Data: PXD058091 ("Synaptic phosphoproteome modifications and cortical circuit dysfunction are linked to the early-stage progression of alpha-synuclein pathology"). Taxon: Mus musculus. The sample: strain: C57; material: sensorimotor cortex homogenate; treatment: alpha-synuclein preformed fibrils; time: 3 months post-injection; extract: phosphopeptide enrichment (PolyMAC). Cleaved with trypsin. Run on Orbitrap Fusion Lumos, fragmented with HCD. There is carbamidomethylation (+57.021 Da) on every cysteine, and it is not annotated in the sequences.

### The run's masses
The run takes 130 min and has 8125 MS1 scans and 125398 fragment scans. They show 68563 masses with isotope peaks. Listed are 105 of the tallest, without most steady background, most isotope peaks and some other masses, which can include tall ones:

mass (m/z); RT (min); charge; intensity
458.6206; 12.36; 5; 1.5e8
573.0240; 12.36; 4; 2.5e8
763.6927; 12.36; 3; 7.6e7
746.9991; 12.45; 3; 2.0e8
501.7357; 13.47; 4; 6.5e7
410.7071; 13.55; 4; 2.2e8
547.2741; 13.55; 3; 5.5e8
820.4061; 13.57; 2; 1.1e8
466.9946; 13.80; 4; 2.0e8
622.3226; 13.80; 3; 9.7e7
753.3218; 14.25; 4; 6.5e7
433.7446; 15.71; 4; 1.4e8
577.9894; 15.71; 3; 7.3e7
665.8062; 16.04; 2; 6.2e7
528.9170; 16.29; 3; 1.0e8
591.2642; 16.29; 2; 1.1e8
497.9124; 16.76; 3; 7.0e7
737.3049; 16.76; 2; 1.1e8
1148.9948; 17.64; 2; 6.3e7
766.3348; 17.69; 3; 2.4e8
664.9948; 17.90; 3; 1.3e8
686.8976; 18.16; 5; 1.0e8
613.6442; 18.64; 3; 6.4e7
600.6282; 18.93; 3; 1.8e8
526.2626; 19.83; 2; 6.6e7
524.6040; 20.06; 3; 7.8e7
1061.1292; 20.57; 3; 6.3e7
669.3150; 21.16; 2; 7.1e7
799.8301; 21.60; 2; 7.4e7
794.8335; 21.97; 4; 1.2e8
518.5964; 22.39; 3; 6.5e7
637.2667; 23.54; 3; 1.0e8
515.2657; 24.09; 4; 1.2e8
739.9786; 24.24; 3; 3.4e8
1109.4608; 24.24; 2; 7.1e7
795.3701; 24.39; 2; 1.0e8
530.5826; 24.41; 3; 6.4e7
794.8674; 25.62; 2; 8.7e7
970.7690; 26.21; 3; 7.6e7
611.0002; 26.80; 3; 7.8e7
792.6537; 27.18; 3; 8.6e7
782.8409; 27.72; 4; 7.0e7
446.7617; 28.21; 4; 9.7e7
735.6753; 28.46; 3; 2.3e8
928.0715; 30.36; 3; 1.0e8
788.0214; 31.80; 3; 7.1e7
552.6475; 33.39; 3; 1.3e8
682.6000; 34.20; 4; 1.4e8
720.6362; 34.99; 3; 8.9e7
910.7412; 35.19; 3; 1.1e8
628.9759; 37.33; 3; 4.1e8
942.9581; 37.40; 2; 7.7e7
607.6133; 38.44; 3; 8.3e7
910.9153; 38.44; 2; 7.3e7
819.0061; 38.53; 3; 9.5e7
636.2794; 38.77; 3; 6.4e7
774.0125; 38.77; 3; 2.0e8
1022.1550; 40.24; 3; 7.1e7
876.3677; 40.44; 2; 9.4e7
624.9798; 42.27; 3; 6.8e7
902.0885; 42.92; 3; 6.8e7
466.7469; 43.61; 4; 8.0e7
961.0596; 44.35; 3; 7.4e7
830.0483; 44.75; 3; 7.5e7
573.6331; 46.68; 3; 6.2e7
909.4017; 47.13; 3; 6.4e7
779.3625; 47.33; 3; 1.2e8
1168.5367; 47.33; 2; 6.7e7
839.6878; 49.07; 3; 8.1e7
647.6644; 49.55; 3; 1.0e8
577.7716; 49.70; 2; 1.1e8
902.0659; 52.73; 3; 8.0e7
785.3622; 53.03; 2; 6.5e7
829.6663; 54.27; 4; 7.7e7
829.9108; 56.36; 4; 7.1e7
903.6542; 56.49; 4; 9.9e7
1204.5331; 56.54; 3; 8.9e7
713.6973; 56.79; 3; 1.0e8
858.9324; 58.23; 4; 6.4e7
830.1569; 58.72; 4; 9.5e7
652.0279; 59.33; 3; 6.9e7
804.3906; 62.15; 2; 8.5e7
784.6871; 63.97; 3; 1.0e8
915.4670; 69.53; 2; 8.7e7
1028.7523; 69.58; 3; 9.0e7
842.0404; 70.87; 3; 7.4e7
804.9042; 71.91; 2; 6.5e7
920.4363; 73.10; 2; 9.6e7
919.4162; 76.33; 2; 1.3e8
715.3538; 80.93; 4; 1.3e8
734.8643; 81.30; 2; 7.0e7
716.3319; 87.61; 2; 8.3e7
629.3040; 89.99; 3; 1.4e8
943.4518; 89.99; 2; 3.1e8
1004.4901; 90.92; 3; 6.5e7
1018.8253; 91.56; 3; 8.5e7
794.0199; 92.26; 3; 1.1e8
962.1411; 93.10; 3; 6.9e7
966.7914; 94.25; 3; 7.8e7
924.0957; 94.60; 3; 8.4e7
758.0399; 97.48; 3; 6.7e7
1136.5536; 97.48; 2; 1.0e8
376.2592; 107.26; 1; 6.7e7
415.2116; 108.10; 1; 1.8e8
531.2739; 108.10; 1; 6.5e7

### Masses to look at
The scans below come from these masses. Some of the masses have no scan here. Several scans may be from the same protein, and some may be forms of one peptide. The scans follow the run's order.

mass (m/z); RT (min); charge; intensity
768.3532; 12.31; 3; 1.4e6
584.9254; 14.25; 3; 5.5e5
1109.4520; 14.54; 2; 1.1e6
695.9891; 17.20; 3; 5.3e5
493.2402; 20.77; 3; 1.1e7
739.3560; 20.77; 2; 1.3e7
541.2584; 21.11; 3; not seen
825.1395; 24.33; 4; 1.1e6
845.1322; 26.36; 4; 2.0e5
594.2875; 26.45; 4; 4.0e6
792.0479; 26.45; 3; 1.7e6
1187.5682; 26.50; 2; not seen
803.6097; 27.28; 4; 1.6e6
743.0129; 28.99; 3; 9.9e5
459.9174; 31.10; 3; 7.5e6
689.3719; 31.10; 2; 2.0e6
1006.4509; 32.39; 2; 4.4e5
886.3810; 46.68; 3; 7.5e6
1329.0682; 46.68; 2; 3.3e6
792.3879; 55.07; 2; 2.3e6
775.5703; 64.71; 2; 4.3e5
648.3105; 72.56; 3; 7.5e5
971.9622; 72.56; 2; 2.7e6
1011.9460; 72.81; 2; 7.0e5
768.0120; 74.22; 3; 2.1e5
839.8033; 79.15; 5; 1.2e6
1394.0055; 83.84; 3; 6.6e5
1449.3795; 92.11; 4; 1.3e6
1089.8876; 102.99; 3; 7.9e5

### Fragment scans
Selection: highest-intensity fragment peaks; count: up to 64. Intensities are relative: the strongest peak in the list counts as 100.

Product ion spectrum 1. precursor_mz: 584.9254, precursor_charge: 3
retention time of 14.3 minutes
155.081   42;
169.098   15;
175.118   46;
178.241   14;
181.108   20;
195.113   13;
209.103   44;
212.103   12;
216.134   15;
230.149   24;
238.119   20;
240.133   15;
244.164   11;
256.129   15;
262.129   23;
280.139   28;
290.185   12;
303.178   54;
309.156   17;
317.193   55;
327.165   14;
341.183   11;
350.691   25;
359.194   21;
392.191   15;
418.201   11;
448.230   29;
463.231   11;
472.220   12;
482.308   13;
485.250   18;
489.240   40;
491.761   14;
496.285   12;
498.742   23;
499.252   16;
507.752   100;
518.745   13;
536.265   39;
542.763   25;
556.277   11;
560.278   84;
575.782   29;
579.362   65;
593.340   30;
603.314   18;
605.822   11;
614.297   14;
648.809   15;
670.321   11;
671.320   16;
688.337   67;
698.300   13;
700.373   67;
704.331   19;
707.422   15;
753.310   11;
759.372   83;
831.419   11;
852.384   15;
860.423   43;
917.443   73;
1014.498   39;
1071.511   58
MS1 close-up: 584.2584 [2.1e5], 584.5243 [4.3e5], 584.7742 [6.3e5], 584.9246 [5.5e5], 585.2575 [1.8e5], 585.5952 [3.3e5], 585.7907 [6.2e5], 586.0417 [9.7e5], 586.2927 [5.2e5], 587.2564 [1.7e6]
Rank 1: TKEPDSPS[+79.9663]MPGKDQR
Reliability: medium, 65%
Close rivals: TKEPDS[+79.9663]PSMPGKDQR (very low, 35%)
Positional isomers that this scan does not fully resolve.
Marked peaks, assuming the first:
| m/z | ion |
|---|---|
| 175.118 | y1 |
| 303.178 | y2 |
| 418.201 | y3 |
| 603.314 | y5 |
| 700.373 | y6 |
| 350.691 | y6^2+ |
| 831.419 | y7 |
| 230.149 | b2 |
| 359.194 | b3 |
| 499.252 | y9-98^2+ |
| 542.763 | y10-98^2+ |
| 648.809 | y12-98^2+ |
| 753.310 | y13-18^2+ |
| 341.183 | b3-18 |

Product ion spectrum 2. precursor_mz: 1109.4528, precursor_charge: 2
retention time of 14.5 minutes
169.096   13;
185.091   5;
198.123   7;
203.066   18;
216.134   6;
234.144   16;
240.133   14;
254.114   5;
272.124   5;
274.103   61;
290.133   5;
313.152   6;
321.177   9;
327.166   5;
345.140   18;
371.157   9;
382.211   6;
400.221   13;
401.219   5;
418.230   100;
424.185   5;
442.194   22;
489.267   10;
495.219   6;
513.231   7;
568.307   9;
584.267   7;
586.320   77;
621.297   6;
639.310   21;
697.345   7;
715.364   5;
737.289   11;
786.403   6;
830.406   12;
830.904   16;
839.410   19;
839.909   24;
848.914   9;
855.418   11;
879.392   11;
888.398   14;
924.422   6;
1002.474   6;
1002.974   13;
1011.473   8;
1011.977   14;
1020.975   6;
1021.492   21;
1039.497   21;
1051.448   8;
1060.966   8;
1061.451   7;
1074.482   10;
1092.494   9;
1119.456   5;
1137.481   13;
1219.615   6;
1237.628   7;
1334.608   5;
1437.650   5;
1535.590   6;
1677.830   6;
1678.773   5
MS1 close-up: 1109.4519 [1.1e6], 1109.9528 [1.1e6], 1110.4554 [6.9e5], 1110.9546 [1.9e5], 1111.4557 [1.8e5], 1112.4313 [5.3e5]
Rank 1: SDAAPAASDS[+79.9663]KPSS[+79.9663]AEPAPSSK
Reliability: medium, 75%
Close rivals: SDAAPAASDS[+79.9663]KPS[+79.9663]SAEPAPSSK (very low, 10%); SDAAPAAS[+79.9663]DSKPSS[+79.9663]AEPAPSSK (very low, 10%)
Positional isomers that this scan does not fully resolve.
Marked peaks, assuming the first:
| m/z | ion |
|---|---|
| 234.144 | y2 |
| 321.177 | y3 |
| 418.230 | y4 |
| 489.267 | y5 |
| 586.320 | y6 |
| 715.364 | y7 |
| 786.403 | y8 |
| 1137.481 | y11 |
| 203.066 | b2 |
| 274.103 | b3 |
| 345.140 | b4 |
| 442.194 | b5 |
| 513.231 | b6 |
| 584.267 | b7 |
| 216.134 | y2-18 |
| 400.221 | y4-18 |
| 568.307 | y6-18 |
| 697.345 | y7-18 |
| 855.418 | y9-98 |
| 1039.497 | y11-98 |
| 1334.608 | y13-98 |
| 888.398 | y18-98^2+ |
| 424.185 | b5-18 |
| 495.219 | b6-18 |
| 169.096 | internal AP |
| 185.091 | internal PS |
| 240.133 | internal AAP |
| 254.114 | internal PSS-18 |
| 272.124 | internal PSS |
| 327.166 | internal PAAS |

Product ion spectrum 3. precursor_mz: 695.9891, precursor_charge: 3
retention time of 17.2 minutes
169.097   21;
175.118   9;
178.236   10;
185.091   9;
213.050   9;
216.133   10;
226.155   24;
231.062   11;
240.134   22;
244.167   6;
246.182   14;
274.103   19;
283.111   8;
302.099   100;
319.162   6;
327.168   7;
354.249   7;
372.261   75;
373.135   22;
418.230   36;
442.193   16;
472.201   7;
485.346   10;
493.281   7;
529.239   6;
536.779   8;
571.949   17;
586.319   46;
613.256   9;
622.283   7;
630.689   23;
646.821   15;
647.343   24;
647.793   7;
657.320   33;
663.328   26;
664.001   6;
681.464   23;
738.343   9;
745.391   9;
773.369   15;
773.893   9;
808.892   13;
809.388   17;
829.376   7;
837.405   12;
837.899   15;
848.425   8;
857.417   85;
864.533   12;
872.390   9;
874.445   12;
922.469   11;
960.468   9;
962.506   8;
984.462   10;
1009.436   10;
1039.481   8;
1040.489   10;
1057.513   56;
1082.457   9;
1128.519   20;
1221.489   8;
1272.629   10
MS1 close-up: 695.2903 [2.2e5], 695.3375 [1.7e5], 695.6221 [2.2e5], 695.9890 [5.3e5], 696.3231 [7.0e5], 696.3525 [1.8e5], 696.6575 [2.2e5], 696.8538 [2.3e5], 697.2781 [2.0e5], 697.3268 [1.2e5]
Rank 1: [+27.9949]-SDAAPAASDSKPSSAEPAPSSK
Reliability: low, 40%
Close rivals: anything else (low, 60%)
Marked peaks:
| m/z | ion |
|---|---|
| 418.230 | y4 |
| 586.319 | y6 |
| 960.468 | y10 |
| 1057.513 | y11 |
| 1272.629 | y13 |
| 773.369 | y16^2+ |
| 808.892 | y17^2+ |
| 857.417 | y18^2+ |
| 231.062 | b2 |
| 302.099 | b3 |
| 373.135 | b4 |
| 216.133 | y2-18 |
| 1040.489 | y11-17 |
| 213.050 | b2-18 |
| 274.103 | a3 |
| 169.097 | internal AP |
| 185.091 | internal PS |
| 226.155 | internal KP |
| 240.134 | internal AAP |
| 327.168 | internal PAAS |
| 442.193 | internal PAASD |
| 472.201 | internal PSSAE |
| 809.388 | y17^2+ M+1 |

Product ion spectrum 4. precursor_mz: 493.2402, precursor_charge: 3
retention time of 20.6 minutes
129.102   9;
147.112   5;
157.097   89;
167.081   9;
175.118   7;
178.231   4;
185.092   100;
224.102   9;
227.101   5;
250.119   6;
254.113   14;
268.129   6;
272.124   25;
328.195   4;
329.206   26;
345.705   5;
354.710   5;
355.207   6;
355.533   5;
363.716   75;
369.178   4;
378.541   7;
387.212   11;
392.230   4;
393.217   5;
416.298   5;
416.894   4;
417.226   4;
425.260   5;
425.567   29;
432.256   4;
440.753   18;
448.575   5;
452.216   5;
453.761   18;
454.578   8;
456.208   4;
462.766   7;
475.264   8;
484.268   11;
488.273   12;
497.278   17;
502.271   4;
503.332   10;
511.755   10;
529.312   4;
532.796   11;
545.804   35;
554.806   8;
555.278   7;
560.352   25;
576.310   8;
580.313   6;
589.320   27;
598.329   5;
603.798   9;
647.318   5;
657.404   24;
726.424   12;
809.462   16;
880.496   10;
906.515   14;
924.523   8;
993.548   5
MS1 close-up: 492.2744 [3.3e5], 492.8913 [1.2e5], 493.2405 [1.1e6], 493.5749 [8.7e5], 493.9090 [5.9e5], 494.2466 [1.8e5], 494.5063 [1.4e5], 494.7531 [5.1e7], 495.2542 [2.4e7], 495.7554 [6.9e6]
Rank 1: SPSPSPTS[+79.9663]PGSLRK
Reliability: high, 98%
Close rivals: nothing close
Marked peaks:
| m/z | ion |
|---|---|
| 147.112 | y1 |
| 416.298 | y3 |
| 503.332 | y4 |
| 560.352 | y5 |
| 657.404 | y6 |
| 329.206 | y6^2+ |
| 511.755 | y9^2+ |
| 603.798 | y11^2+ |
| 647.318 | y12^2+ |
| 185.092 | b2 |
| 272.124 | b3 |
| 369.178 | b4 |
| 456.208 | b5 |
| 129.102 | y1-18 |
| 726.424 | y7-98 |
| 363.716 | y7-98^2+ |
| 924.523 | y9-98 |
| 462.766 | y9-98^2+ |
| 554.806 | y11-98^2+ |
| 598.329 | y12-98^2+ |
| 167.081 | b2-18 |
| 254.113 | b3-18 |
| 157.097 | a2 |

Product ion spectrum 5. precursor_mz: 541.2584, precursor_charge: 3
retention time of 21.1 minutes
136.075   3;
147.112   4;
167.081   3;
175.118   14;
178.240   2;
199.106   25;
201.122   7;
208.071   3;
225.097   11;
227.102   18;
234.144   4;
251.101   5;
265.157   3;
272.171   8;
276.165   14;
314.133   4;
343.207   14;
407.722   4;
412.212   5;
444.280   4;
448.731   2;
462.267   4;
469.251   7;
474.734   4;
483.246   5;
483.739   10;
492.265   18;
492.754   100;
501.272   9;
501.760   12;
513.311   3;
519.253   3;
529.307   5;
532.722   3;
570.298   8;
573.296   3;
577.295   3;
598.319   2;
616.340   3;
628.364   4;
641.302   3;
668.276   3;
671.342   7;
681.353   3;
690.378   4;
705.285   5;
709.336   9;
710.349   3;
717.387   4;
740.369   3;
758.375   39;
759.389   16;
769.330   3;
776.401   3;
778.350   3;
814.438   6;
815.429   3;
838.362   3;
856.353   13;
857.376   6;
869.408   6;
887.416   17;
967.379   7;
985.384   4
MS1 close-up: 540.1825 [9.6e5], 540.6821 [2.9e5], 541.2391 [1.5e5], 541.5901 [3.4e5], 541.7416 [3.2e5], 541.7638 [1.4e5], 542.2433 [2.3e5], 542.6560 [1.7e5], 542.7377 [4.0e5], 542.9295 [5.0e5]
Rank 1: SGKSPS[+79.9663]PSPTSPGSLR
Reliability: low, 40%
Close rivals: SGKSPSPS[+79.9663]PTSPGSLR (very low, 25%); SGKS[+79.9663]PSPSPTSPGSLR (very low, 20%); anything else (very low, 15%)
Positional isomers that this scan does not fully resolve.
Marked peaks, assuming the first:
| m/z | ion |
|---|---|
| 175.118 | y1 |
| 529.307 | y5 |
| 265.157 | y5^2+ |
| 616.340 | y6 |
| 717.387 | y7 |
| 814.438 | y8 |
| 407.722 | y8^2+ |
| 710.349 | b8-98 |

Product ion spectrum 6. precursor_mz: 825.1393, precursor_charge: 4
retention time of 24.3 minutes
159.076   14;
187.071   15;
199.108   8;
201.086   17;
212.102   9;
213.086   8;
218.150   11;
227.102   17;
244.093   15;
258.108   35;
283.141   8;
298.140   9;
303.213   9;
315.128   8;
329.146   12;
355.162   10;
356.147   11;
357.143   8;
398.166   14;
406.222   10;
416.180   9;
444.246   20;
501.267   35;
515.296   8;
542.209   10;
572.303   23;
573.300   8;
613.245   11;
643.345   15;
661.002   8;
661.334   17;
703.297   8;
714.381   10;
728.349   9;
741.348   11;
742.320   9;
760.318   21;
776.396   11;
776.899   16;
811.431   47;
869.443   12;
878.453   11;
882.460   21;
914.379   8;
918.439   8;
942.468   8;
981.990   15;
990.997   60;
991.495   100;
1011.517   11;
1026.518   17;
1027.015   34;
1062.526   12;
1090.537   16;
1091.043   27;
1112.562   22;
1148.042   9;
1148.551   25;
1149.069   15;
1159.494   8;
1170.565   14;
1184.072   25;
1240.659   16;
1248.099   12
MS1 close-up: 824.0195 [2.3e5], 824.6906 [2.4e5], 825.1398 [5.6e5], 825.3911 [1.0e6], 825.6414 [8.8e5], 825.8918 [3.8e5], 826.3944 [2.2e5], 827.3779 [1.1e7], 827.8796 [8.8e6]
Rank 1: AGEASAESTGAADGAAPEEGEAKKTEAPAAAGPEAK
Reliability: high, 99%
Close rivals: nothing close
Marked peaks:
| m/z | ion |
|---|---|
| 218.150 | y2 |
| 444.246 | y4 |
| 501.267 | y5 |
| 572.303 | y6 |
| 643.345 | y7 |
| 714.381 | y8 |
| 811.431 | y9 |
| 406.222 | y9^2+ |
| 882.460 | y10 |
| 1011.517 | y11 |
| 1112.562 | y12 |
| 1240.659 | y13 |
| 942.468 | y19^2+ |
| 990.997 | y20^2+ |
| 661.002 | y20^3+ |
| 1026.518 | y21^2+ |
| 1090.537 | y23^2+ |
| 1148.042 | y24^2+ |
| 258.108 | b3 |
| 329.146 | b4 |
| 416.180 | b5 |
| 703.297 | b8 |
| 776.396 | y16-17^2+ |
| 869.443 | y18-17^2+ |
| 981.990 | y20-18^2+ |
| 398.166 | b5-18 |
| 914.379 | b11-18 |
| 159.076 | internal AS |
| 187.071 | internal GE |
| 199.108 | internal PE-28 |
| 201.086 | internal EA |
| 227.102 | internal PE |
| 244.093 | internal ADG |
| 298.140 | internal APE |
| 315.128 | internal GAAD |
| 355.162 | internal AGPE |
| 356.147 | internal PEE |
| 542.209 | internal PEEGE |
| 613.245 | internal PEEGEA |
| 661.334 | y20^3+ M+1 |
| 776.899 | y16-17^2+ M+1 |
| 991.495 | y20^2+ M+1 |
| 1027.015 | y21^2+ M+1 |
| 1091.043 | y23^2+ M+1 |
| 1148.551 | y24^2+ M+1 |

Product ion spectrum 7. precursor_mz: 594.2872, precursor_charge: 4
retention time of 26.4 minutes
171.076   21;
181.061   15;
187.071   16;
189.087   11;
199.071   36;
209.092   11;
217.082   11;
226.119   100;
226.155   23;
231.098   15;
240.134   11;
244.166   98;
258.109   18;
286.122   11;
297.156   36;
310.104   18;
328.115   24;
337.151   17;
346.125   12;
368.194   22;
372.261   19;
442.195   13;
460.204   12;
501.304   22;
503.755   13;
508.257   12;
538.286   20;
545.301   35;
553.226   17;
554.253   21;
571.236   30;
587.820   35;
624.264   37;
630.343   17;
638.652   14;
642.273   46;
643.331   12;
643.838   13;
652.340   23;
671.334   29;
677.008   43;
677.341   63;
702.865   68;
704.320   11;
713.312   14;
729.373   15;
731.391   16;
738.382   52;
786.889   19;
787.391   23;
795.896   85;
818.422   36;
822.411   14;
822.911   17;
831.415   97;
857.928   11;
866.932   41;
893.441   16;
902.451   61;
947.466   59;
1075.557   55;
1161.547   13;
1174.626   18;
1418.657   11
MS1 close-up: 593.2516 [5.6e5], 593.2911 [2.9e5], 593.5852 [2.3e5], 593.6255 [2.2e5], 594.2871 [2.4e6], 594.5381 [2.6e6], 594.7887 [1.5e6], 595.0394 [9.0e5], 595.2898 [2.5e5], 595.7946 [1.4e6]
Rank 1: ESEPQAAADATEVKESTEEKPK
Reliability: high, 99%
Close rivals: nothing close
Marked peaks:
| m/z | ion |
|---|---|
| 244.166 | y2 |
| 372.261 | y3 |
| 501.304 | y4 |
| 630.343 | y5 |
| 731.391 | y6 |
| 818.422 | y7 |
| 947.466 | y8 |
| 1075.557 | y9 |
| 538.286 | y9^2+ |
| 1174.626 | y10 |
| 587.820 | y10^2+ |
| 652.340 | y11^2+ |
| 702.865 | y12^2+ |
| 738.382 | y13^2+ |
| 795.896 | y14^2+ |
| 831.415 | y15^2+ |
| 866.932 | y16^2+ |
| 902.451 | y17^2+ |
| 677.008 | y19^3+ |
| 217.082 | b2 |
| 346.125 | b3 |
| 571.236 | b5 |
| 642.273 | b6 |
| 713.312 | b7 |
| 226.155 | y2-18 |
| 643.331 | y11-18^2+ |
| 729.373 | y13-18^2+ |
| 786.889 | y14-18^2+ |
| 787.391 | y14-17^2+ |
| 822.411 | y15-18^2+ |
| 857.928 | y16-18^2+ |
| 893.441 | y17-18^2+ |
| 199.071 | b2-18 |
| 328.115 | b3-18 |
| 553.226 | b5-18 |
| 624.264 | b6-18 |
| 189.087 | a2 |
| 187.071 | internal AD |
| 226.119 | internal PQ |
| 231.098 | internal TE |
| 258.109 | internal AAD |
| 297.156 | internal PQA |
| 368.194 | internal PQAA |
| 442.195 | internal SEPQ |
| 554.253 | internal PQAAAD |
| 643.838 | y11-18^2+ M+1 |
| 677.341 | y19^3+ M+1 |
| 822.911 | y15-18^2+ M+1 |

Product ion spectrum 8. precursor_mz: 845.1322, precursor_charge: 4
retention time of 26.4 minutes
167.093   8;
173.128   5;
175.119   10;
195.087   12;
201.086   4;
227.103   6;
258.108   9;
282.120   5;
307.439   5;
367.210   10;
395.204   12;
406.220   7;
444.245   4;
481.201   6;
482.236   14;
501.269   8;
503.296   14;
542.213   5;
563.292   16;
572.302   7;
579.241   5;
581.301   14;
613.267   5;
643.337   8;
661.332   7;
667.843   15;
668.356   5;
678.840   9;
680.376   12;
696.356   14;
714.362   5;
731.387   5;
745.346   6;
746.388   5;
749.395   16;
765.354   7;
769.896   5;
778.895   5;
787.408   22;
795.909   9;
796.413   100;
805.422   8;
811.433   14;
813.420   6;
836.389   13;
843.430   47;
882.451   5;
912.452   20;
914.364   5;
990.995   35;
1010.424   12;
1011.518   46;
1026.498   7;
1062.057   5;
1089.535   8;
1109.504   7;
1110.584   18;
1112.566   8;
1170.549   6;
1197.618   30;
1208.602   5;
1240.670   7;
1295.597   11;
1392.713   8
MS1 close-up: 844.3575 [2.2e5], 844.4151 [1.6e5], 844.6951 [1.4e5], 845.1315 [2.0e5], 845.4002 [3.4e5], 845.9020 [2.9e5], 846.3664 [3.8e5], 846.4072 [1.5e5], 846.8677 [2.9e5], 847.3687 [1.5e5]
Rank 1: AGEAS[+79.9663]AESTGAADGAAPEEGEAKKTEAPAAAGPEAK
Reliability: low, 40%
Close rivals: AGEASAES[+79.9663]TGAADGAAPEEGEAKKTEAPAAAGPEAK (very low, 35%); AGEASAEST[+79.9663]GAADGAAPEEGEAKKTEAPAAAGPEAK (very low, 15%)
Positional isomers that this scan does not fully resolve.
Marked peaks, assuming the first:
| m/z | ion |
|---|---|
| 444.245 | y4 |
| 501.269 | y5 |
| 572.302 | y6 |
| 643.337 | y7 |
| 811.433 | y9 |
| 406.220 | y9^2+ |
| 882.451 | y10 |
| 1011.518 | y11 |
| 1112.566 | y12 |
| 1240.670 | y13 |
| 813.420 | y17^2+ |
| 990.995 | y20^2+ |
| 1026.498 | y21^2+ |
| 258.108 | b3 |
| 696.356 | y8-18 |

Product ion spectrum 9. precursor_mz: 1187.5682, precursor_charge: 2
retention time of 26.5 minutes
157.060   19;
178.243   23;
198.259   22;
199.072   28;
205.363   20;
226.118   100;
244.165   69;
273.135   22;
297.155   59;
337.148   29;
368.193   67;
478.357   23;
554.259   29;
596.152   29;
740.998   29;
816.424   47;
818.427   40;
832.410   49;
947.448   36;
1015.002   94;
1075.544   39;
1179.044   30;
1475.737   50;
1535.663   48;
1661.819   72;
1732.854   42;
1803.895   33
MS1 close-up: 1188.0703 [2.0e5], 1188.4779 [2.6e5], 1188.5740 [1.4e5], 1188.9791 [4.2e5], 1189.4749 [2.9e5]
The same neutral mass as scan 7, in a different charge state and at about the same time. Recurring here: that scan's y2, y7 and y9.
Rank 1: ESEPQAAADATEVKESTEEKPK
Reliability: fairly high, 90%
Close rivals: nothing close
Marked peaks:
| m/z | ion |
|---|---|
| 244.165 | y2 |
| 818.427 | y7 |
| 1075.544 | y9 |
| 1475.737 | y13 |
| 1661.819 | y15 |
| 1732.854 | y16 |
| 1803.895 | y17 |
| 1015.002 | y19^2+ |
| 199.072 | b2-18 |
| 1179.044 | p-17^2+ |
| 226.118 | internal PQ |
| 297.155 | internal PQA |
| 368.193 | internal PQAA |
| 554.259 | internal PQAAAD |

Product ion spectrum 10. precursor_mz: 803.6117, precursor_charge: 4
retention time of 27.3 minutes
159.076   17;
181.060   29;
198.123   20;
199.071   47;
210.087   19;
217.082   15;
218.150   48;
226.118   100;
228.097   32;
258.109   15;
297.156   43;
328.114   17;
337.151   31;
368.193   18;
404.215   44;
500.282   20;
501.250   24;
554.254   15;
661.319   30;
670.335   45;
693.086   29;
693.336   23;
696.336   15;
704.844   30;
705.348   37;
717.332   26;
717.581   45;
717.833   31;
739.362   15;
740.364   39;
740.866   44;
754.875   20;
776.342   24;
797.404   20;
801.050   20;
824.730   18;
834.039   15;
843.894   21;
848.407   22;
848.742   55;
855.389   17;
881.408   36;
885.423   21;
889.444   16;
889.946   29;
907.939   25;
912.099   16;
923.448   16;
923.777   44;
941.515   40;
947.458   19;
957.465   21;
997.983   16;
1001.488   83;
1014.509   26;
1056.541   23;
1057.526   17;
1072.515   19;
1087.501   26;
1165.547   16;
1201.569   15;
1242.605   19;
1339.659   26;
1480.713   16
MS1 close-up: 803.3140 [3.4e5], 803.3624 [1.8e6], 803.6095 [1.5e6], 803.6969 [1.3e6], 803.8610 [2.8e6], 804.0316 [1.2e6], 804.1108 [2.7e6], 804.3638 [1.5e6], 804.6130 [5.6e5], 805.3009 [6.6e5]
Rank 1: ESEPQAAADATEVKES[+79.9663]TEEKPKDAADGEAK
Reliability: low, 60%
Close rivals: ESEPQAAADATEVKEST[+79.9663]EEKPKDAADGEAK (very low, 30%)
Positional isomers that this scan does not fully resolve.
Marked peaks, assuming the first:
| m/z | ion |
|---|---|
| 218.150 | y2 |
| 404.215 | y4 |
| 661.319 | y7 |
| 776.342 | y8 |
| 1001.488 | y10 |
| 501.250 | y10^2+ |
| 717.332 | y27^4+ |
| 217.082 | b2 |
| 843.894 | y16-98^2+ |
| 907.939 | y17-98^2+ |
| 1072.515 | y20-98^2+ |
| 1165.547 | y22-98^2+ |
| 199.071 | b2-18 |
| 328.114 | b3-18 |
| 258.109 | internal AAD |
| 297.156 | internal PQA |
| 368.193 | internal PQAA |
| 554.254 | internal PQAAAD |
| 717.581 | y27^4+ M+1 |
| 717.833 | y27^4+ M+2 |

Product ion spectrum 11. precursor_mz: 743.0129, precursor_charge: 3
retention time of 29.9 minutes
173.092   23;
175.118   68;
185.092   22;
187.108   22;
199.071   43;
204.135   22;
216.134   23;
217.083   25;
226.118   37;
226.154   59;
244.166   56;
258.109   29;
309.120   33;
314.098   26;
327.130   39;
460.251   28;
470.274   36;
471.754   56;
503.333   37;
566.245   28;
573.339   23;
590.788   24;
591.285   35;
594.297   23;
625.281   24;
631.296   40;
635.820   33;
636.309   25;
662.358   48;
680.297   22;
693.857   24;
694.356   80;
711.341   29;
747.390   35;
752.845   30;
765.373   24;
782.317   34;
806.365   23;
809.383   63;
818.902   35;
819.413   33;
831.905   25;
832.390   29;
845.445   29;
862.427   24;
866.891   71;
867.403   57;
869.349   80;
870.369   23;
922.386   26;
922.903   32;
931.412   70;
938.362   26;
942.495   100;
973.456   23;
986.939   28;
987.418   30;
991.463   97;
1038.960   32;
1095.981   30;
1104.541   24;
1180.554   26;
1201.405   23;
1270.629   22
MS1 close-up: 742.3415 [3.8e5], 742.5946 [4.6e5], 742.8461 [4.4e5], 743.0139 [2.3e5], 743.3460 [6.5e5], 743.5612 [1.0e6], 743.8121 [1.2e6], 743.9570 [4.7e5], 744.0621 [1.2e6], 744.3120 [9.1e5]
Rank 1: SKSPASTSSVN[+0.9840]GT[+79.9663]PGSQLSTPR
Reliability: low, 60%
Close rivals: SKS[+79.9663]PASTSSVNGTPGSQLSTPR selected as M+1 (very low, 10%); anything else (very low, 30%)
Marked peaks, assuming the first:
| m/z | ion |
|---|---|
| 175.118 | y1 |
| 460.251 | y4 |
| 573.339 | y5 |
| 845.445 | y8 |
| 942.495 | y9 |
| 471.754 | y9^2+ |
| 216.134 | b2 |
| 870.369 | y17-17^2+ |

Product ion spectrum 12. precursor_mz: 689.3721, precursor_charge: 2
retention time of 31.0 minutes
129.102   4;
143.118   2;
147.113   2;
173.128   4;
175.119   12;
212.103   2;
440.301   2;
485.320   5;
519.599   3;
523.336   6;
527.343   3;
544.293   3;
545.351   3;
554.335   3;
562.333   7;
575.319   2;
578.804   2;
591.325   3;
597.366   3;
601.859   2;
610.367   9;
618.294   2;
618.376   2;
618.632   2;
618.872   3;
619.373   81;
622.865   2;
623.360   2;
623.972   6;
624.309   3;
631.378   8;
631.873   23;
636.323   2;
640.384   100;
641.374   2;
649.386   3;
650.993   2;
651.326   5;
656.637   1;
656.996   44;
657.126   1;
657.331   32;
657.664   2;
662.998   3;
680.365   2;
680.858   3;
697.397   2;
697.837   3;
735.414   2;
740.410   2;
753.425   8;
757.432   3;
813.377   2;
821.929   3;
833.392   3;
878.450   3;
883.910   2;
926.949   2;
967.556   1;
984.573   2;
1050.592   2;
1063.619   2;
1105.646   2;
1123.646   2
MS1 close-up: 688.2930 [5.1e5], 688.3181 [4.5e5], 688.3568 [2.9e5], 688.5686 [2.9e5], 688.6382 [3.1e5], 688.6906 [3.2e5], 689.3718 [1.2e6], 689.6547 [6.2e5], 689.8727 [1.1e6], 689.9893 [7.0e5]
Rank 1: GILRT[+79.9663]PDTIRR
Reliability: fairly high, 90%
Close rivals: nothing close
Marked peaks:
| m/z | ion |
|---|---|
| 175.119 | y1 |
| 545.351 | y4 |
| 757.432 | y6 |
| 440.301 | b4 |
| 833.392 | b7 |
| 527.343 | y4-18 |
| 740.410 | y6-17 |
| 523.336 | b5-98 |
| 735.414 | b7-98 |
| 1105.646 | b10-98 |
| 143.118 | a2 |
| 640.384 | p-98^2+ |
| 680.365 | p-18^2+ |
| 680.858 | p-17^2+ |

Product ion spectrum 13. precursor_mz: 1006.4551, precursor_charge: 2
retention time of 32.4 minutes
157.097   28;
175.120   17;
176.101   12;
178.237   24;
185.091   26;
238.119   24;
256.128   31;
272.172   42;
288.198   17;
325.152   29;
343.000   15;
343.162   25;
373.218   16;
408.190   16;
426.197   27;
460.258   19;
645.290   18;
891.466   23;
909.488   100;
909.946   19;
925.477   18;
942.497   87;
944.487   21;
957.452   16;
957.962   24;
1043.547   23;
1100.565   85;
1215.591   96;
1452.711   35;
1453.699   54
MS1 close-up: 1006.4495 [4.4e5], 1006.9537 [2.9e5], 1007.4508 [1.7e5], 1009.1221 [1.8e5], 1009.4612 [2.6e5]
Rank 1: SPAST[+79.9663]SSVN[+0.9840]GTPGSQLSTPR
Reliability: fairly high, 90%
Close rivals: nothing close
Marked peaks:
| m/z | ion |
|---|---|
| 175.120 | y1 |
| 272.172 | y2 |
| 373.218 | y3 |
| 942.497 | y9 |
| 1043.547 | y10 |
| 1100.565 | y11 |
| 1215.591 | y12 |
| 185.091 | b2 |
| 256.128 | b3 |
| 343.162 | b4 |
| 925.477 | y9-17 |
| 238.119 | b3-18 |
| 325.152 | b4-18 |
| 426.197 | b5-98 |
| 157.097 | a2 |
| 957.452 | p-98^2+ |

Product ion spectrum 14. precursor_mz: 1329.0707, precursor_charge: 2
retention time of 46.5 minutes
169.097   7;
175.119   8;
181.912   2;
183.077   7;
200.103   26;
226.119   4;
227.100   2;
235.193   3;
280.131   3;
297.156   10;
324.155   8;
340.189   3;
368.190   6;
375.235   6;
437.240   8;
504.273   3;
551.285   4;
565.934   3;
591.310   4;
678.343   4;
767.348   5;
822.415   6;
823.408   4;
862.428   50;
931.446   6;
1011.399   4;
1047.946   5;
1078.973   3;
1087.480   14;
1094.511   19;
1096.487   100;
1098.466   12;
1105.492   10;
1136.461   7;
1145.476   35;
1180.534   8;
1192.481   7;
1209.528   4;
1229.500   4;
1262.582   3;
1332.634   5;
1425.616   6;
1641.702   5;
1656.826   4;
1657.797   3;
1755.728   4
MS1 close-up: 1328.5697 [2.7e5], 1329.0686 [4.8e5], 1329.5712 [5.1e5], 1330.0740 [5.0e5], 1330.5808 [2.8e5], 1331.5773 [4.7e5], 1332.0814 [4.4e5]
Rank 1: AQPAPPELNSESEDYS[+79.9663]PSSSETVR
Reliability: high, 99%
Close rivals: nothing close
Marked peaks:
| m/z | ion |
|---|---|
| 175.119 | y1 |
| 375.235 | y3 |
| 504.273 | y4 |
| 591.310 | y5 |
| 678.343 | y6 |
| 862.428 | y8 |
| 1192.481 | y10 |
| 1145.476 | y20^2+ |
| 1229.500 | y22^2+ |
| 200.103 | b2 |
| 297.156 | b3 |
| 368.190 | b4 |
| 931.446 | y9-98 |
| 1011.399 | y9-18 |
| 1094.511 | y10-98 |
| 1209.528 | y11-98 |
| 1425.616 | y13-98 |
| 1641.702 | y15-98 |
| 1755.728 | y16-98 |
| 1047.946 | y19-98^2+ |
| 1096.487 | y20-98^2+ |
| 1136.461 | y20-18^2+ |
| 1180.534 | y22-98^2+ |
| 183.077 | b2-17 |
| 280.131 | b3-17 |
| 169.097 | internal PA |
| 226.119 | internal QP |
| 324.155 | internal PPE |
| 340.189 | internal PEL |
| 437.240 | internal PPEL |
| 551.285 | internal PPELN |

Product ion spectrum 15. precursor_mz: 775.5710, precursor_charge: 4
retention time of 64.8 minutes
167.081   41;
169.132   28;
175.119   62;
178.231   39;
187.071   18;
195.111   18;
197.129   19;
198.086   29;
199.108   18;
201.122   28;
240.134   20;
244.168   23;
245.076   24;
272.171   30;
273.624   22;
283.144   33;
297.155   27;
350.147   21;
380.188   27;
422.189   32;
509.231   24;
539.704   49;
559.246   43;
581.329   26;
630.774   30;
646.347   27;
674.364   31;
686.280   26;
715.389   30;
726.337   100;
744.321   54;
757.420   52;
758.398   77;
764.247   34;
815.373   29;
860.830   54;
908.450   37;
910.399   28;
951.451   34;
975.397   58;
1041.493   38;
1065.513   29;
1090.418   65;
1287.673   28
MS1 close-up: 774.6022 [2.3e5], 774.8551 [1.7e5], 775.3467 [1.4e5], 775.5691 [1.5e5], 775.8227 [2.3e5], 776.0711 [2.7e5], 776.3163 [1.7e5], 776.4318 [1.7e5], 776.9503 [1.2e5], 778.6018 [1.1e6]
Rank 1: HNS[+79.9663]FDTVNTALVEDSEGLDCAGQHCSR
Reliability: medium, 80%
Close rivals: HNSFDT[+79.9663]VNTALVEDSEGLDCAGQHCSR (very low, 10%)
Positional isomers that this scan does not fully resolve.
Marked peaks, assuming the first:
| m/z | ion |
|---|---|
| 175.119 | y1 |
| 422.189 | y3 |
| 559.246 | y4 |
| 744.321 | y6 |
| 815.373 | y7 |
| 975.397 | y8 |
| 1090.418 | y9 |
| 630.774 | y11^2+ |
| 860.830 | y15^2+ |
| 686.280 | y12-18^2+ |
| 764.247 | b6-18 |
| 539.704 | b9-18^2+ |

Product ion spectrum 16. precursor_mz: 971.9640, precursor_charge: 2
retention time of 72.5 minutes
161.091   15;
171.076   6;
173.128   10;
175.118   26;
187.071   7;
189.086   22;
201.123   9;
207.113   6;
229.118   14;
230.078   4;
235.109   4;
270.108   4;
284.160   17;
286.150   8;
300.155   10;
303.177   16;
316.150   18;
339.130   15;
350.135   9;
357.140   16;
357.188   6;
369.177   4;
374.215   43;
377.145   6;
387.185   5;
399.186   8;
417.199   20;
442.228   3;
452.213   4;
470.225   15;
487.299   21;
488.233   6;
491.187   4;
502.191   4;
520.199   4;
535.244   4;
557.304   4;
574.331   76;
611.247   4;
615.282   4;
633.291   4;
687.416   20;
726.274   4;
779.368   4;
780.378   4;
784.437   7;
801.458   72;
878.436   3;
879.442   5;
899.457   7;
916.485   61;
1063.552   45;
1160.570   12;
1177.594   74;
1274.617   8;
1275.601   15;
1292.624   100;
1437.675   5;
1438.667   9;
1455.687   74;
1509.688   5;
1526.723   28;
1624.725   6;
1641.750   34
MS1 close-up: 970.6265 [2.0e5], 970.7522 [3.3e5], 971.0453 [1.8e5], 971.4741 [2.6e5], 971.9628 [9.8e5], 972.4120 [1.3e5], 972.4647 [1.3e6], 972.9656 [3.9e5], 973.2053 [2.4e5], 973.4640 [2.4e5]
Rank 1: TSIDAYDNFDNISLAQR
Reliability: high, 99%
Close rivals: nothing close
Marked peaks:
| m/z | ion |
|---|---|
| 175.118 | y1 |
| 303.177 | y2 |
| 374.215 | y3 |
| 487.299 | y4 |
| 574.331 | y5 |
| 687.416 | y6 |
| 801.458 | y7 |
| 916.485 | y8 |
| 1063.552 | y9 |
| 1177.594 | y10 |
| 1292.624 | y11 |
| 1455.687 | y12 |
| 1526.723 | y13 |
| 1641.750 | y14 |
| 189.086 | b2 |
| 417.199 | b4 |
| 488.233 | b5 |
| 286.150 | y2-17 |
| 357.188 | y3-17 |
| 557.304 | y5-17 |
| 784.437 | y7-17 |
| 899.457 | y8-17 |
| 1160.570 | y10-17 |
| 1274.617 | y11-18 |
| 1275.601 | y11-17 |
| 1437.675 | y12-18 |
| 1438.667 | y12-17 |
| 1509.688 | y13-17 |
| 1624.725 | y14-17 |
| 171.076 | b2-18 |
| 284.160 | b3-18 |
| 399.186 | b4-18 |
| 470.225 | b5-18 |
| 633.291 | b6-18 |
| 161.091 | a2 |
| 173.128 | internal SI-28 |
| 187.071 | internal DA |
| 201.123 | internal SI |
| 207.113 | internal AY-28 |
| 229.118 | internal ID |
| 230.078 | internal DN |
| 235.109 | internal AY |
| 300.155 | internal IDA |
| 316.150 | internal SID |
| 350.135 | internal DAY |
| 377.145 | internal DNF |
| 387.185 | internal SIDA |
| 491.187 | internal NFDN |

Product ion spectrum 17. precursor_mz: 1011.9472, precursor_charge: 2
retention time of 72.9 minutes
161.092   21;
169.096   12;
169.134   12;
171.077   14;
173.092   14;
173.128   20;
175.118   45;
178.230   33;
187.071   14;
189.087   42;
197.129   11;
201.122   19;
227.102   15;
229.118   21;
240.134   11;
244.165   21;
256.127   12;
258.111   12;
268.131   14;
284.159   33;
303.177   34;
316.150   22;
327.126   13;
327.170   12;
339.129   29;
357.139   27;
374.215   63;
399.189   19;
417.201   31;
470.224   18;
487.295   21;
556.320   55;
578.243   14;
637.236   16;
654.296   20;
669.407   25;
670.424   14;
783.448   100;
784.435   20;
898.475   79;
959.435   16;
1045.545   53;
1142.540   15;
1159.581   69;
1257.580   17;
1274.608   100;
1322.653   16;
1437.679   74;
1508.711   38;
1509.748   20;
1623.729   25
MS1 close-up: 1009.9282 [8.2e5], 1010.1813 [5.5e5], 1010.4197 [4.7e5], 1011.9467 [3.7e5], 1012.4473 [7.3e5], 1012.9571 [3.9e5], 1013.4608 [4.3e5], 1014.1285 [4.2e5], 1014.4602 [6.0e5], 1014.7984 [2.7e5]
Compared with scan 16, this peptide measures about 79.97 Da heavier. Shared peaks include scan 16's b2, b4, y1, y2, y3 and y4. Moved by the same mass: scan 16's y5 to 654.296.
Rank 1: TSIDAYDNFDNIS[+79.9663]LAQR
Reliability: high, 99%
Close rivals: nothing close
Marked peaks:
| m/z | ion |
|---|---|
| 175.118 | y1 |
| 303.177 | y2 |
| 374.215 | y3 |
| 487.295 | y4 |
| 654.296 | y5 |
| 189.087 | b2 |
| 417.201 | b4 |
| 556.320 | y5-98 |
| 669.407 | y6-98 |
| 783.448 | y7-98 |
| 898.475 | y8-98 |
| 1045.545 | y9-98 |
| 1159.581 | y10-98 |
| 1274.608 | y11-98 |
| 1437.679 | y12-98 |
| 1508.711 | y13-98 |
| 1623.729 | y14-98 |
| 171.077 | b2-18 |
| 284.159 | b3-18 |
| 399.189 | b4-18 |
| 470.224 | b5-18 |
| 161.092 | a2 |
| 173.128 | internal SI-28 |
| 187.071 | internal DA |
| 201.122 | internal SI |
| 229.118 | internal ID |
| 316.150 | internal SID |

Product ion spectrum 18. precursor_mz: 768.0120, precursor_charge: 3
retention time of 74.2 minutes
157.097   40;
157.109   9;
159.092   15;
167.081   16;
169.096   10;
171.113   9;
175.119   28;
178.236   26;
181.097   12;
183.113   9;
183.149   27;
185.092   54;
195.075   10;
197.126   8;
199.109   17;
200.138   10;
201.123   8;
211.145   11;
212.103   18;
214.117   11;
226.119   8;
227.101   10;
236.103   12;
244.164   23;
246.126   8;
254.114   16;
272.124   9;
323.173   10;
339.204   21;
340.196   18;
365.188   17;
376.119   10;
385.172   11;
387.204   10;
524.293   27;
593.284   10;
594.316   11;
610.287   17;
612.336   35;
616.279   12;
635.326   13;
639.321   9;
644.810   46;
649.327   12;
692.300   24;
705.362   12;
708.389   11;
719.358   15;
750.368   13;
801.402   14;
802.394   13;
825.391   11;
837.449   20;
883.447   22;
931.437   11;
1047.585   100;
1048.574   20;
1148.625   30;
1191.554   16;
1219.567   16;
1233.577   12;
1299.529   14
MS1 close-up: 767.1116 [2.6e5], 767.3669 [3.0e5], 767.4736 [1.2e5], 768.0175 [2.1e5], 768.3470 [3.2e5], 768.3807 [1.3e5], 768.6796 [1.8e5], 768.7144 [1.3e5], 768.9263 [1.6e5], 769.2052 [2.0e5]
Rank 1: SPSPTFS[+79.9663]WLPNKTSPPSS[+79.9663]PK
Reliability: very low, 15%
Close rivals: S[+79.9663]PSPTFSWLPNKTSPPSS[+79.9663]PK (very low, 10%); SPSPTFSWLPNKTS[+79.9663]PPSS[+79.9663]PK (very low, 10%); SPSPTFS[+79.9663]WLPNKTS[+79.9663]PPSSPK (very low, 10%); anything else (low, 55%)
Positional isomers that this scan does not fully resolve.
Marked peaks, assuming the first:
| m/z | ion |
|---|---|
| 244.164 | y2 |
| 692.300 | y6 |
| 1219.567 | y11 |
| 610.287 | y11^2+ |
| 185.092 | b2 |
| 272.124 | b3 |
| 167.081 | b2-18 |
| 254.114 | b3-18 |
| 157.097 | a2 |
| 340.196 | internal PNK |
| 159.092 | Imm-W |

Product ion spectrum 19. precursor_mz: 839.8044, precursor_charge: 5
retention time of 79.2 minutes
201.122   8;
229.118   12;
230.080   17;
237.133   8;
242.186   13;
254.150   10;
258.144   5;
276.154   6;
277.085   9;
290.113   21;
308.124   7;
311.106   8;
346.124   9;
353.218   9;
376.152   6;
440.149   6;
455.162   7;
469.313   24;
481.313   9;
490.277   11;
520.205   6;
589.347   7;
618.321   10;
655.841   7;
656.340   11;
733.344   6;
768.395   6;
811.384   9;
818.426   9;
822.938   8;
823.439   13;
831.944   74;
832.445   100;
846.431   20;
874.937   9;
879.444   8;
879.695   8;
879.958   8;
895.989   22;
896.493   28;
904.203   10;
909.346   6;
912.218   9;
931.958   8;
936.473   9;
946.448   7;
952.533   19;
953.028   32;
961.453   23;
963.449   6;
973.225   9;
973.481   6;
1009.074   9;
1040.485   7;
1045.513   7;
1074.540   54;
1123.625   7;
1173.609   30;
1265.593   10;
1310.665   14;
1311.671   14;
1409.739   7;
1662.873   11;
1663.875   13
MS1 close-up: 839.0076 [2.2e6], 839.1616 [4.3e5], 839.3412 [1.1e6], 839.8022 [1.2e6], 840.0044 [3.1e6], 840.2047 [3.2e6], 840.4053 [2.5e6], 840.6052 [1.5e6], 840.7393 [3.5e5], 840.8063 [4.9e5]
Rank 1: GSYM[+15.9949]EVEDNRS[+79.9663]QVETEDLILKPGVVHVIDIDRGEEK
Reliability: low, 55%
Close rivals: GSYM[+15.9949]EVEDNRSQVET[+79.9663]EDLILKPGVVHVIDIDRGEEK (very low, 30%); anything else (very low, 15%)
Positional isomers that this scan does not fully resolve.
Marked peaks, assuming the first:
| m/z | ion |
|---|---|
| 276.154 | y2 |
| 618.321 | y5 |
| 733.344 | y6 |
| 846.431 | y7 |
| 961.453 | y8 |
| 1074.540 | y9 |
| 1173.609 | y10 |
| 1310.665 | y11 |
| 655.841 | y11^2+ |
| 1409.739 | y12 |
| 1662.873 | y15 |
| 831.944 | y15^2+ |
| 895.989 | y16^2+ |
| 952.533 | y17^2+ |
| 1009.074 | y18^2+ |
| 308.124 | b3 |
| 455.162 | b4 |
| 258.144 | y2-18 |
| 822.938 | y15-18^2+ |
| 290.113 | b3-18 |
| 520.205 | b5-64 |
| 201.122 | internal EV-28 |
| 229.118 | internal EV |
| 237.133 | internal VH |
| 242.186 | internal LK |
| 254.150 | internal PGV |
| 277.085 | internal M[+15.9949]E |
| 311.106 | internal YM[+15.9949] |
| 346.124 | internal TED |
| 353.218 | internal PGVV |
| 376.152 | internal M[+15.9949]EV |
| 440.149 | internal YM[+15.9949]E |
| 490.277 | internal PGVVH |
| 589.347 | internal PGVVHV |
| 823.439 | y15-18^2+ M+1 |
| 832.445 | y15^2+ M+1 |
| 896.493 | y16^2+ M+1 |
| 953.028 | y17^2+ M+1 |
| 1311.671 | y11 M+1 |
| 1663.875 | y15 M+1 |

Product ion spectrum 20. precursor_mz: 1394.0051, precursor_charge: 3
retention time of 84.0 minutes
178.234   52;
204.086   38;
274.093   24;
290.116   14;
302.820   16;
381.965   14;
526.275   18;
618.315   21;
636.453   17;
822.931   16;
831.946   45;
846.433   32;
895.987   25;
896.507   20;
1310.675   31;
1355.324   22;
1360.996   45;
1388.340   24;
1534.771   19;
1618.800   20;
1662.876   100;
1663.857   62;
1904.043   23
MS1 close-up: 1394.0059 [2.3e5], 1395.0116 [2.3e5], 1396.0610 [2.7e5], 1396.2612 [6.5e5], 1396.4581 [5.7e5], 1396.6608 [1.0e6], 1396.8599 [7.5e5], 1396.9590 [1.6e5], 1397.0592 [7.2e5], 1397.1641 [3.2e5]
Rank 1: GSYMEVEDNRS[+79.9663]QVETEDLILKPGVVHVIDIDRGEEK selected as M+1
Reliability: very low, 20%
Close rivals: GS[+79.9663]YMEVEDNRSQVETEDLILKPGVVHVIDIDRGEEK selected as M+1 (very low, 20%); GSYMEVEDNRSQVET[+79.9663]EDLILKPGVVHVIDIDRGEEK selected as M+1 (very low, 10%); anything else (low, 50%)
Positional isomers that this scan does not fully resolve.
Marked peaks, assuming the first:
| m/z | ion |
|---|---|
| 618.315 | y5 |
| 846.433 | y7 |
| 1310.675 | y11 |
| 1662.876 | y15 |
| 831.946 | y15^2+ |
| 895.987 | y16^2+ |
| 1904.043 | y17 |
| 822.931 | y15-18^2+ |
| 290.116 | b3-18 |
| 1360.996 | p-98^3+ |

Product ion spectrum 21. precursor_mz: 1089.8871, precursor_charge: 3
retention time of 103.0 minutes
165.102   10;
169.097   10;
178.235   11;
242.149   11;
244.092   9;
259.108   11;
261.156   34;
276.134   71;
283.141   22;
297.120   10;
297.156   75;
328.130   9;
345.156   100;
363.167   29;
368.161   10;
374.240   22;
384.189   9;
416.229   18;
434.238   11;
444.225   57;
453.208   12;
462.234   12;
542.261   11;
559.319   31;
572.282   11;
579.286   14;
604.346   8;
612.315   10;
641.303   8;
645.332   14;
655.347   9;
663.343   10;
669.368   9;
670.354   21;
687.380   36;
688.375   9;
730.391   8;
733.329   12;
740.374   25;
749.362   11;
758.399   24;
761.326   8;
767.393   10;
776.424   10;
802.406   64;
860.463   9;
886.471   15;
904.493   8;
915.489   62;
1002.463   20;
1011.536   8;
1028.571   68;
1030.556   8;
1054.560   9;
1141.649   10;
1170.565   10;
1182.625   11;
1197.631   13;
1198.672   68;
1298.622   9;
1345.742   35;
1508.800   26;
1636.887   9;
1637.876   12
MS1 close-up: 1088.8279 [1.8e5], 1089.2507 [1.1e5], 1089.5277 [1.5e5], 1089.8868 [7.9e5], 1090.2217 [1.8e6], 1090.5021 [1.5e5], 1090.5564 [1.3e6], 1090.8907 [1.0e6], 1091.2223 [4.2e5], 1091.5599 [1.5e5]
Rank 1: FQSVPAQPGQTS[+79.9663]PLLQYFGILLDQGQLNK
Reliability: fairly high, 85%
Close rivals: FQSVPAQPGQT[+79.9663]SPLLQYFGILLDQGQLNK (very low, 15%)
Positional isomers that this scan does not fully resolve.
Marked peaks, assuming the first:
| m/z | ion |
|---|---|
| 261.156 | y2 |
| 374.240 | y3 |
| 559.319 | y5 |
| 687.380 | y6 |
| 802.406 | y7 |
| 915.489 | y8 |
| 1028.571 | y9 |
| 1141.649 | y10 |
| 1198.672 | y11 |
| 1345.742 | y12 |
| 1508.800 | y13 |
| 1636.887 | y14 |
| 276.134 | b2 |
| 363.167 | b3 |
| 462.234 | b4 |
| 670.354 | y6-17 |
| 1011.536 | y9-17 |
| 259.108 | b2-17 |
| 345.156 | b3-18 |
| 444.225 | b4-18 |
| 542.261 | b5-17 |
| 612.315 | b6-18 |
| 740.374 | b7-18 |
| 434.238 | a4 |
| 169.097 | internal PA |
| 242.149 | internal LQ |
| 244.092 | internal DQ |
| 283.141 | internal QPG |
| 297.156 | internal PAQ |
| 368.161 | internal YFG |
| 384.189 | internal PGQT |
| 579.286 | internal PAQPGQ |
| 1637.876 | y14 M+1 |

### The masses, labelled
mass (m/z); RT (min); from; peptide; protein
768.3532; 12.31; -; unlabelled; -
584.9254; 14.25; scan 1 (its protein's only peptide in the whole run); TKEPDSPS[+79.9663]MPGKDQR (site uncertain); Rai1 (rests on one peptide)
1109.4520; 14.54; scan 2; SDAAPAASDS[+79.9663]KPSS[+79.9663]AEPAPSSK (site uncertain); Basp1
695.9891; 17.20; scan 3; [+27.9949]-SDAAPAASDSKPSSAEPAPSSK (only a guess); Basp1, if the peptide is right
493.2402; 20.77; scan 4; SPSPSPTS[+79.9663]PGSLRK; Dclk1
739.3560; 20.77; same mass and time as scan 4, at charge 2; SPSPSPTS[+79.9663]PGSLRK; Dclk1
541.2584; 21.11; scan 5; SGKSPS[+79.9663]PSPTSPGSLR (site uncertain); Dclk1
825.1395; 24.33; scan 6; AGEASAESTGAADGAAPEEGEAKKTEAPAAAGPEAK; Basp1
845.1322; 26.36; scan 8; AGEAS[+79.9663]AESTGAADGAAPEEGEAKKTEAPAAAGPEAK (site uncertain); Basp1
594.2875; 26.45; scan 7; ESEPQAAADATEVKESTEEKPK; Basp1
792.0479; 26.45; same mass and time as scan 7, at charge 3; ESEPQAAADATEVKESTEEKPK; Basp1
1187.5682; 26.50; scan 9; ESEPQAAADATEVKESTEEKPK; Basp1
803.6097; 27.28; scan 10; ESEPQAAADATEVKES[+79.9663]TEEKPKDAADGEAK (site uncertain); Basp1
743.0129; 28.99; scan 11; SKSPASTSSVN[+0.9840]GT[+79.9663]PGSQLSTPR (uncertain); Dclk1, if the peptide is right
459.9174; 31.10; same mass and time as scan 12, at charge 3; GILRT[+79.9663]PDTIRR; Cltc
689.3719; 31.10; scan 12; GILRT[+79.9663]PDTIRR; Cltc
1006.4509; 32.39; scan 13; SPAST[+79.9663]SSVN[+0.9840]GTPGSQLSTPR; Dclk1
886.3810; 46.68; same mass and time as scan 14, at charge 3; AQPAPPELNSESEDYS[+79.9663]PSSSETVR; Dclk1
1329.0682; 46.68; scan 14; AQPAPPELNSESEDYS[+79.9663]PSSSETVR; Dclk1
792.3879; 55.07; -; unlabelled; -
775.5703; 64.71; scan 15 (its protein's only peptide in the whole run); HNS[+79.9663]FDTVNTALVEDSEGLDCAGQHCSR (site uncertain); Abtb3 (rests on one peptide)
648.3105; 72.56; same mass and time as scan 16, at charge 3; TSIDAYDNFDNISLAQR; Cltc
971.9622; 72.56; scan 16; TSIDAYDNFDNISLAQR; Cltc
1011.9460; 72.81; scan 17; TSIDAYDNFDNIS[+79.9663]LAQR; Cltc
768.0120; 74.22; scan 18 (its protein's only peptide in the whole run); SPSPTFS[+79.9663]WLPNKTSPPSS[+79.9663]PK (only a guess); Pcyt1b, if the peptide is right (rests on one peptide)
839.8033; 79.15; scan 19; GSYM[+15.9949]EVEDNRS[+79.9663]QVETEDLILKPGVVHVIDIDRGEEK (site uncertain); Aqp4
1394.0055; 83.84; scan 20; GSYMEVEDNRS[+79.9663]QVETEDLILKPGVVHVIDIDRGEEK selected as M+1 (only a guess); Aqp4, if the peptide is right
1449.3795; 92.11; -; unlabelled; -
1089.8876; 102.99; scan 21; FQSVPAQPGQTS[+79.9663]PLLQYFGILLDQGQLNK (site uncertain); Cltc

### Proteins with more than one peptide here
- Scans 2, 6, 7, 8, 9 and 10: 4 peptides of Brain acid soluble protein 1 (Basp1, Q91XV3). These scans cover residues 39-68 and 124-181 of its 226 residues. Scan 3 may belong here too.
- Scans 4, 5, 13 and 14: 4 peptides of Serine/threonine-protein kinase DCLK1 (Dclk1, Q9JLM8). These scans cover residues 307-343 and 727-750 of its 756 residues. Scan 11 may belong here too.
- Scans 12, 16, 17 and 21: 3 peptides of Clathrin heavy chain 1 (Cltc, Q68FD5). These scans cover residues 390-429 and 1482-1498 of its 1675 residues.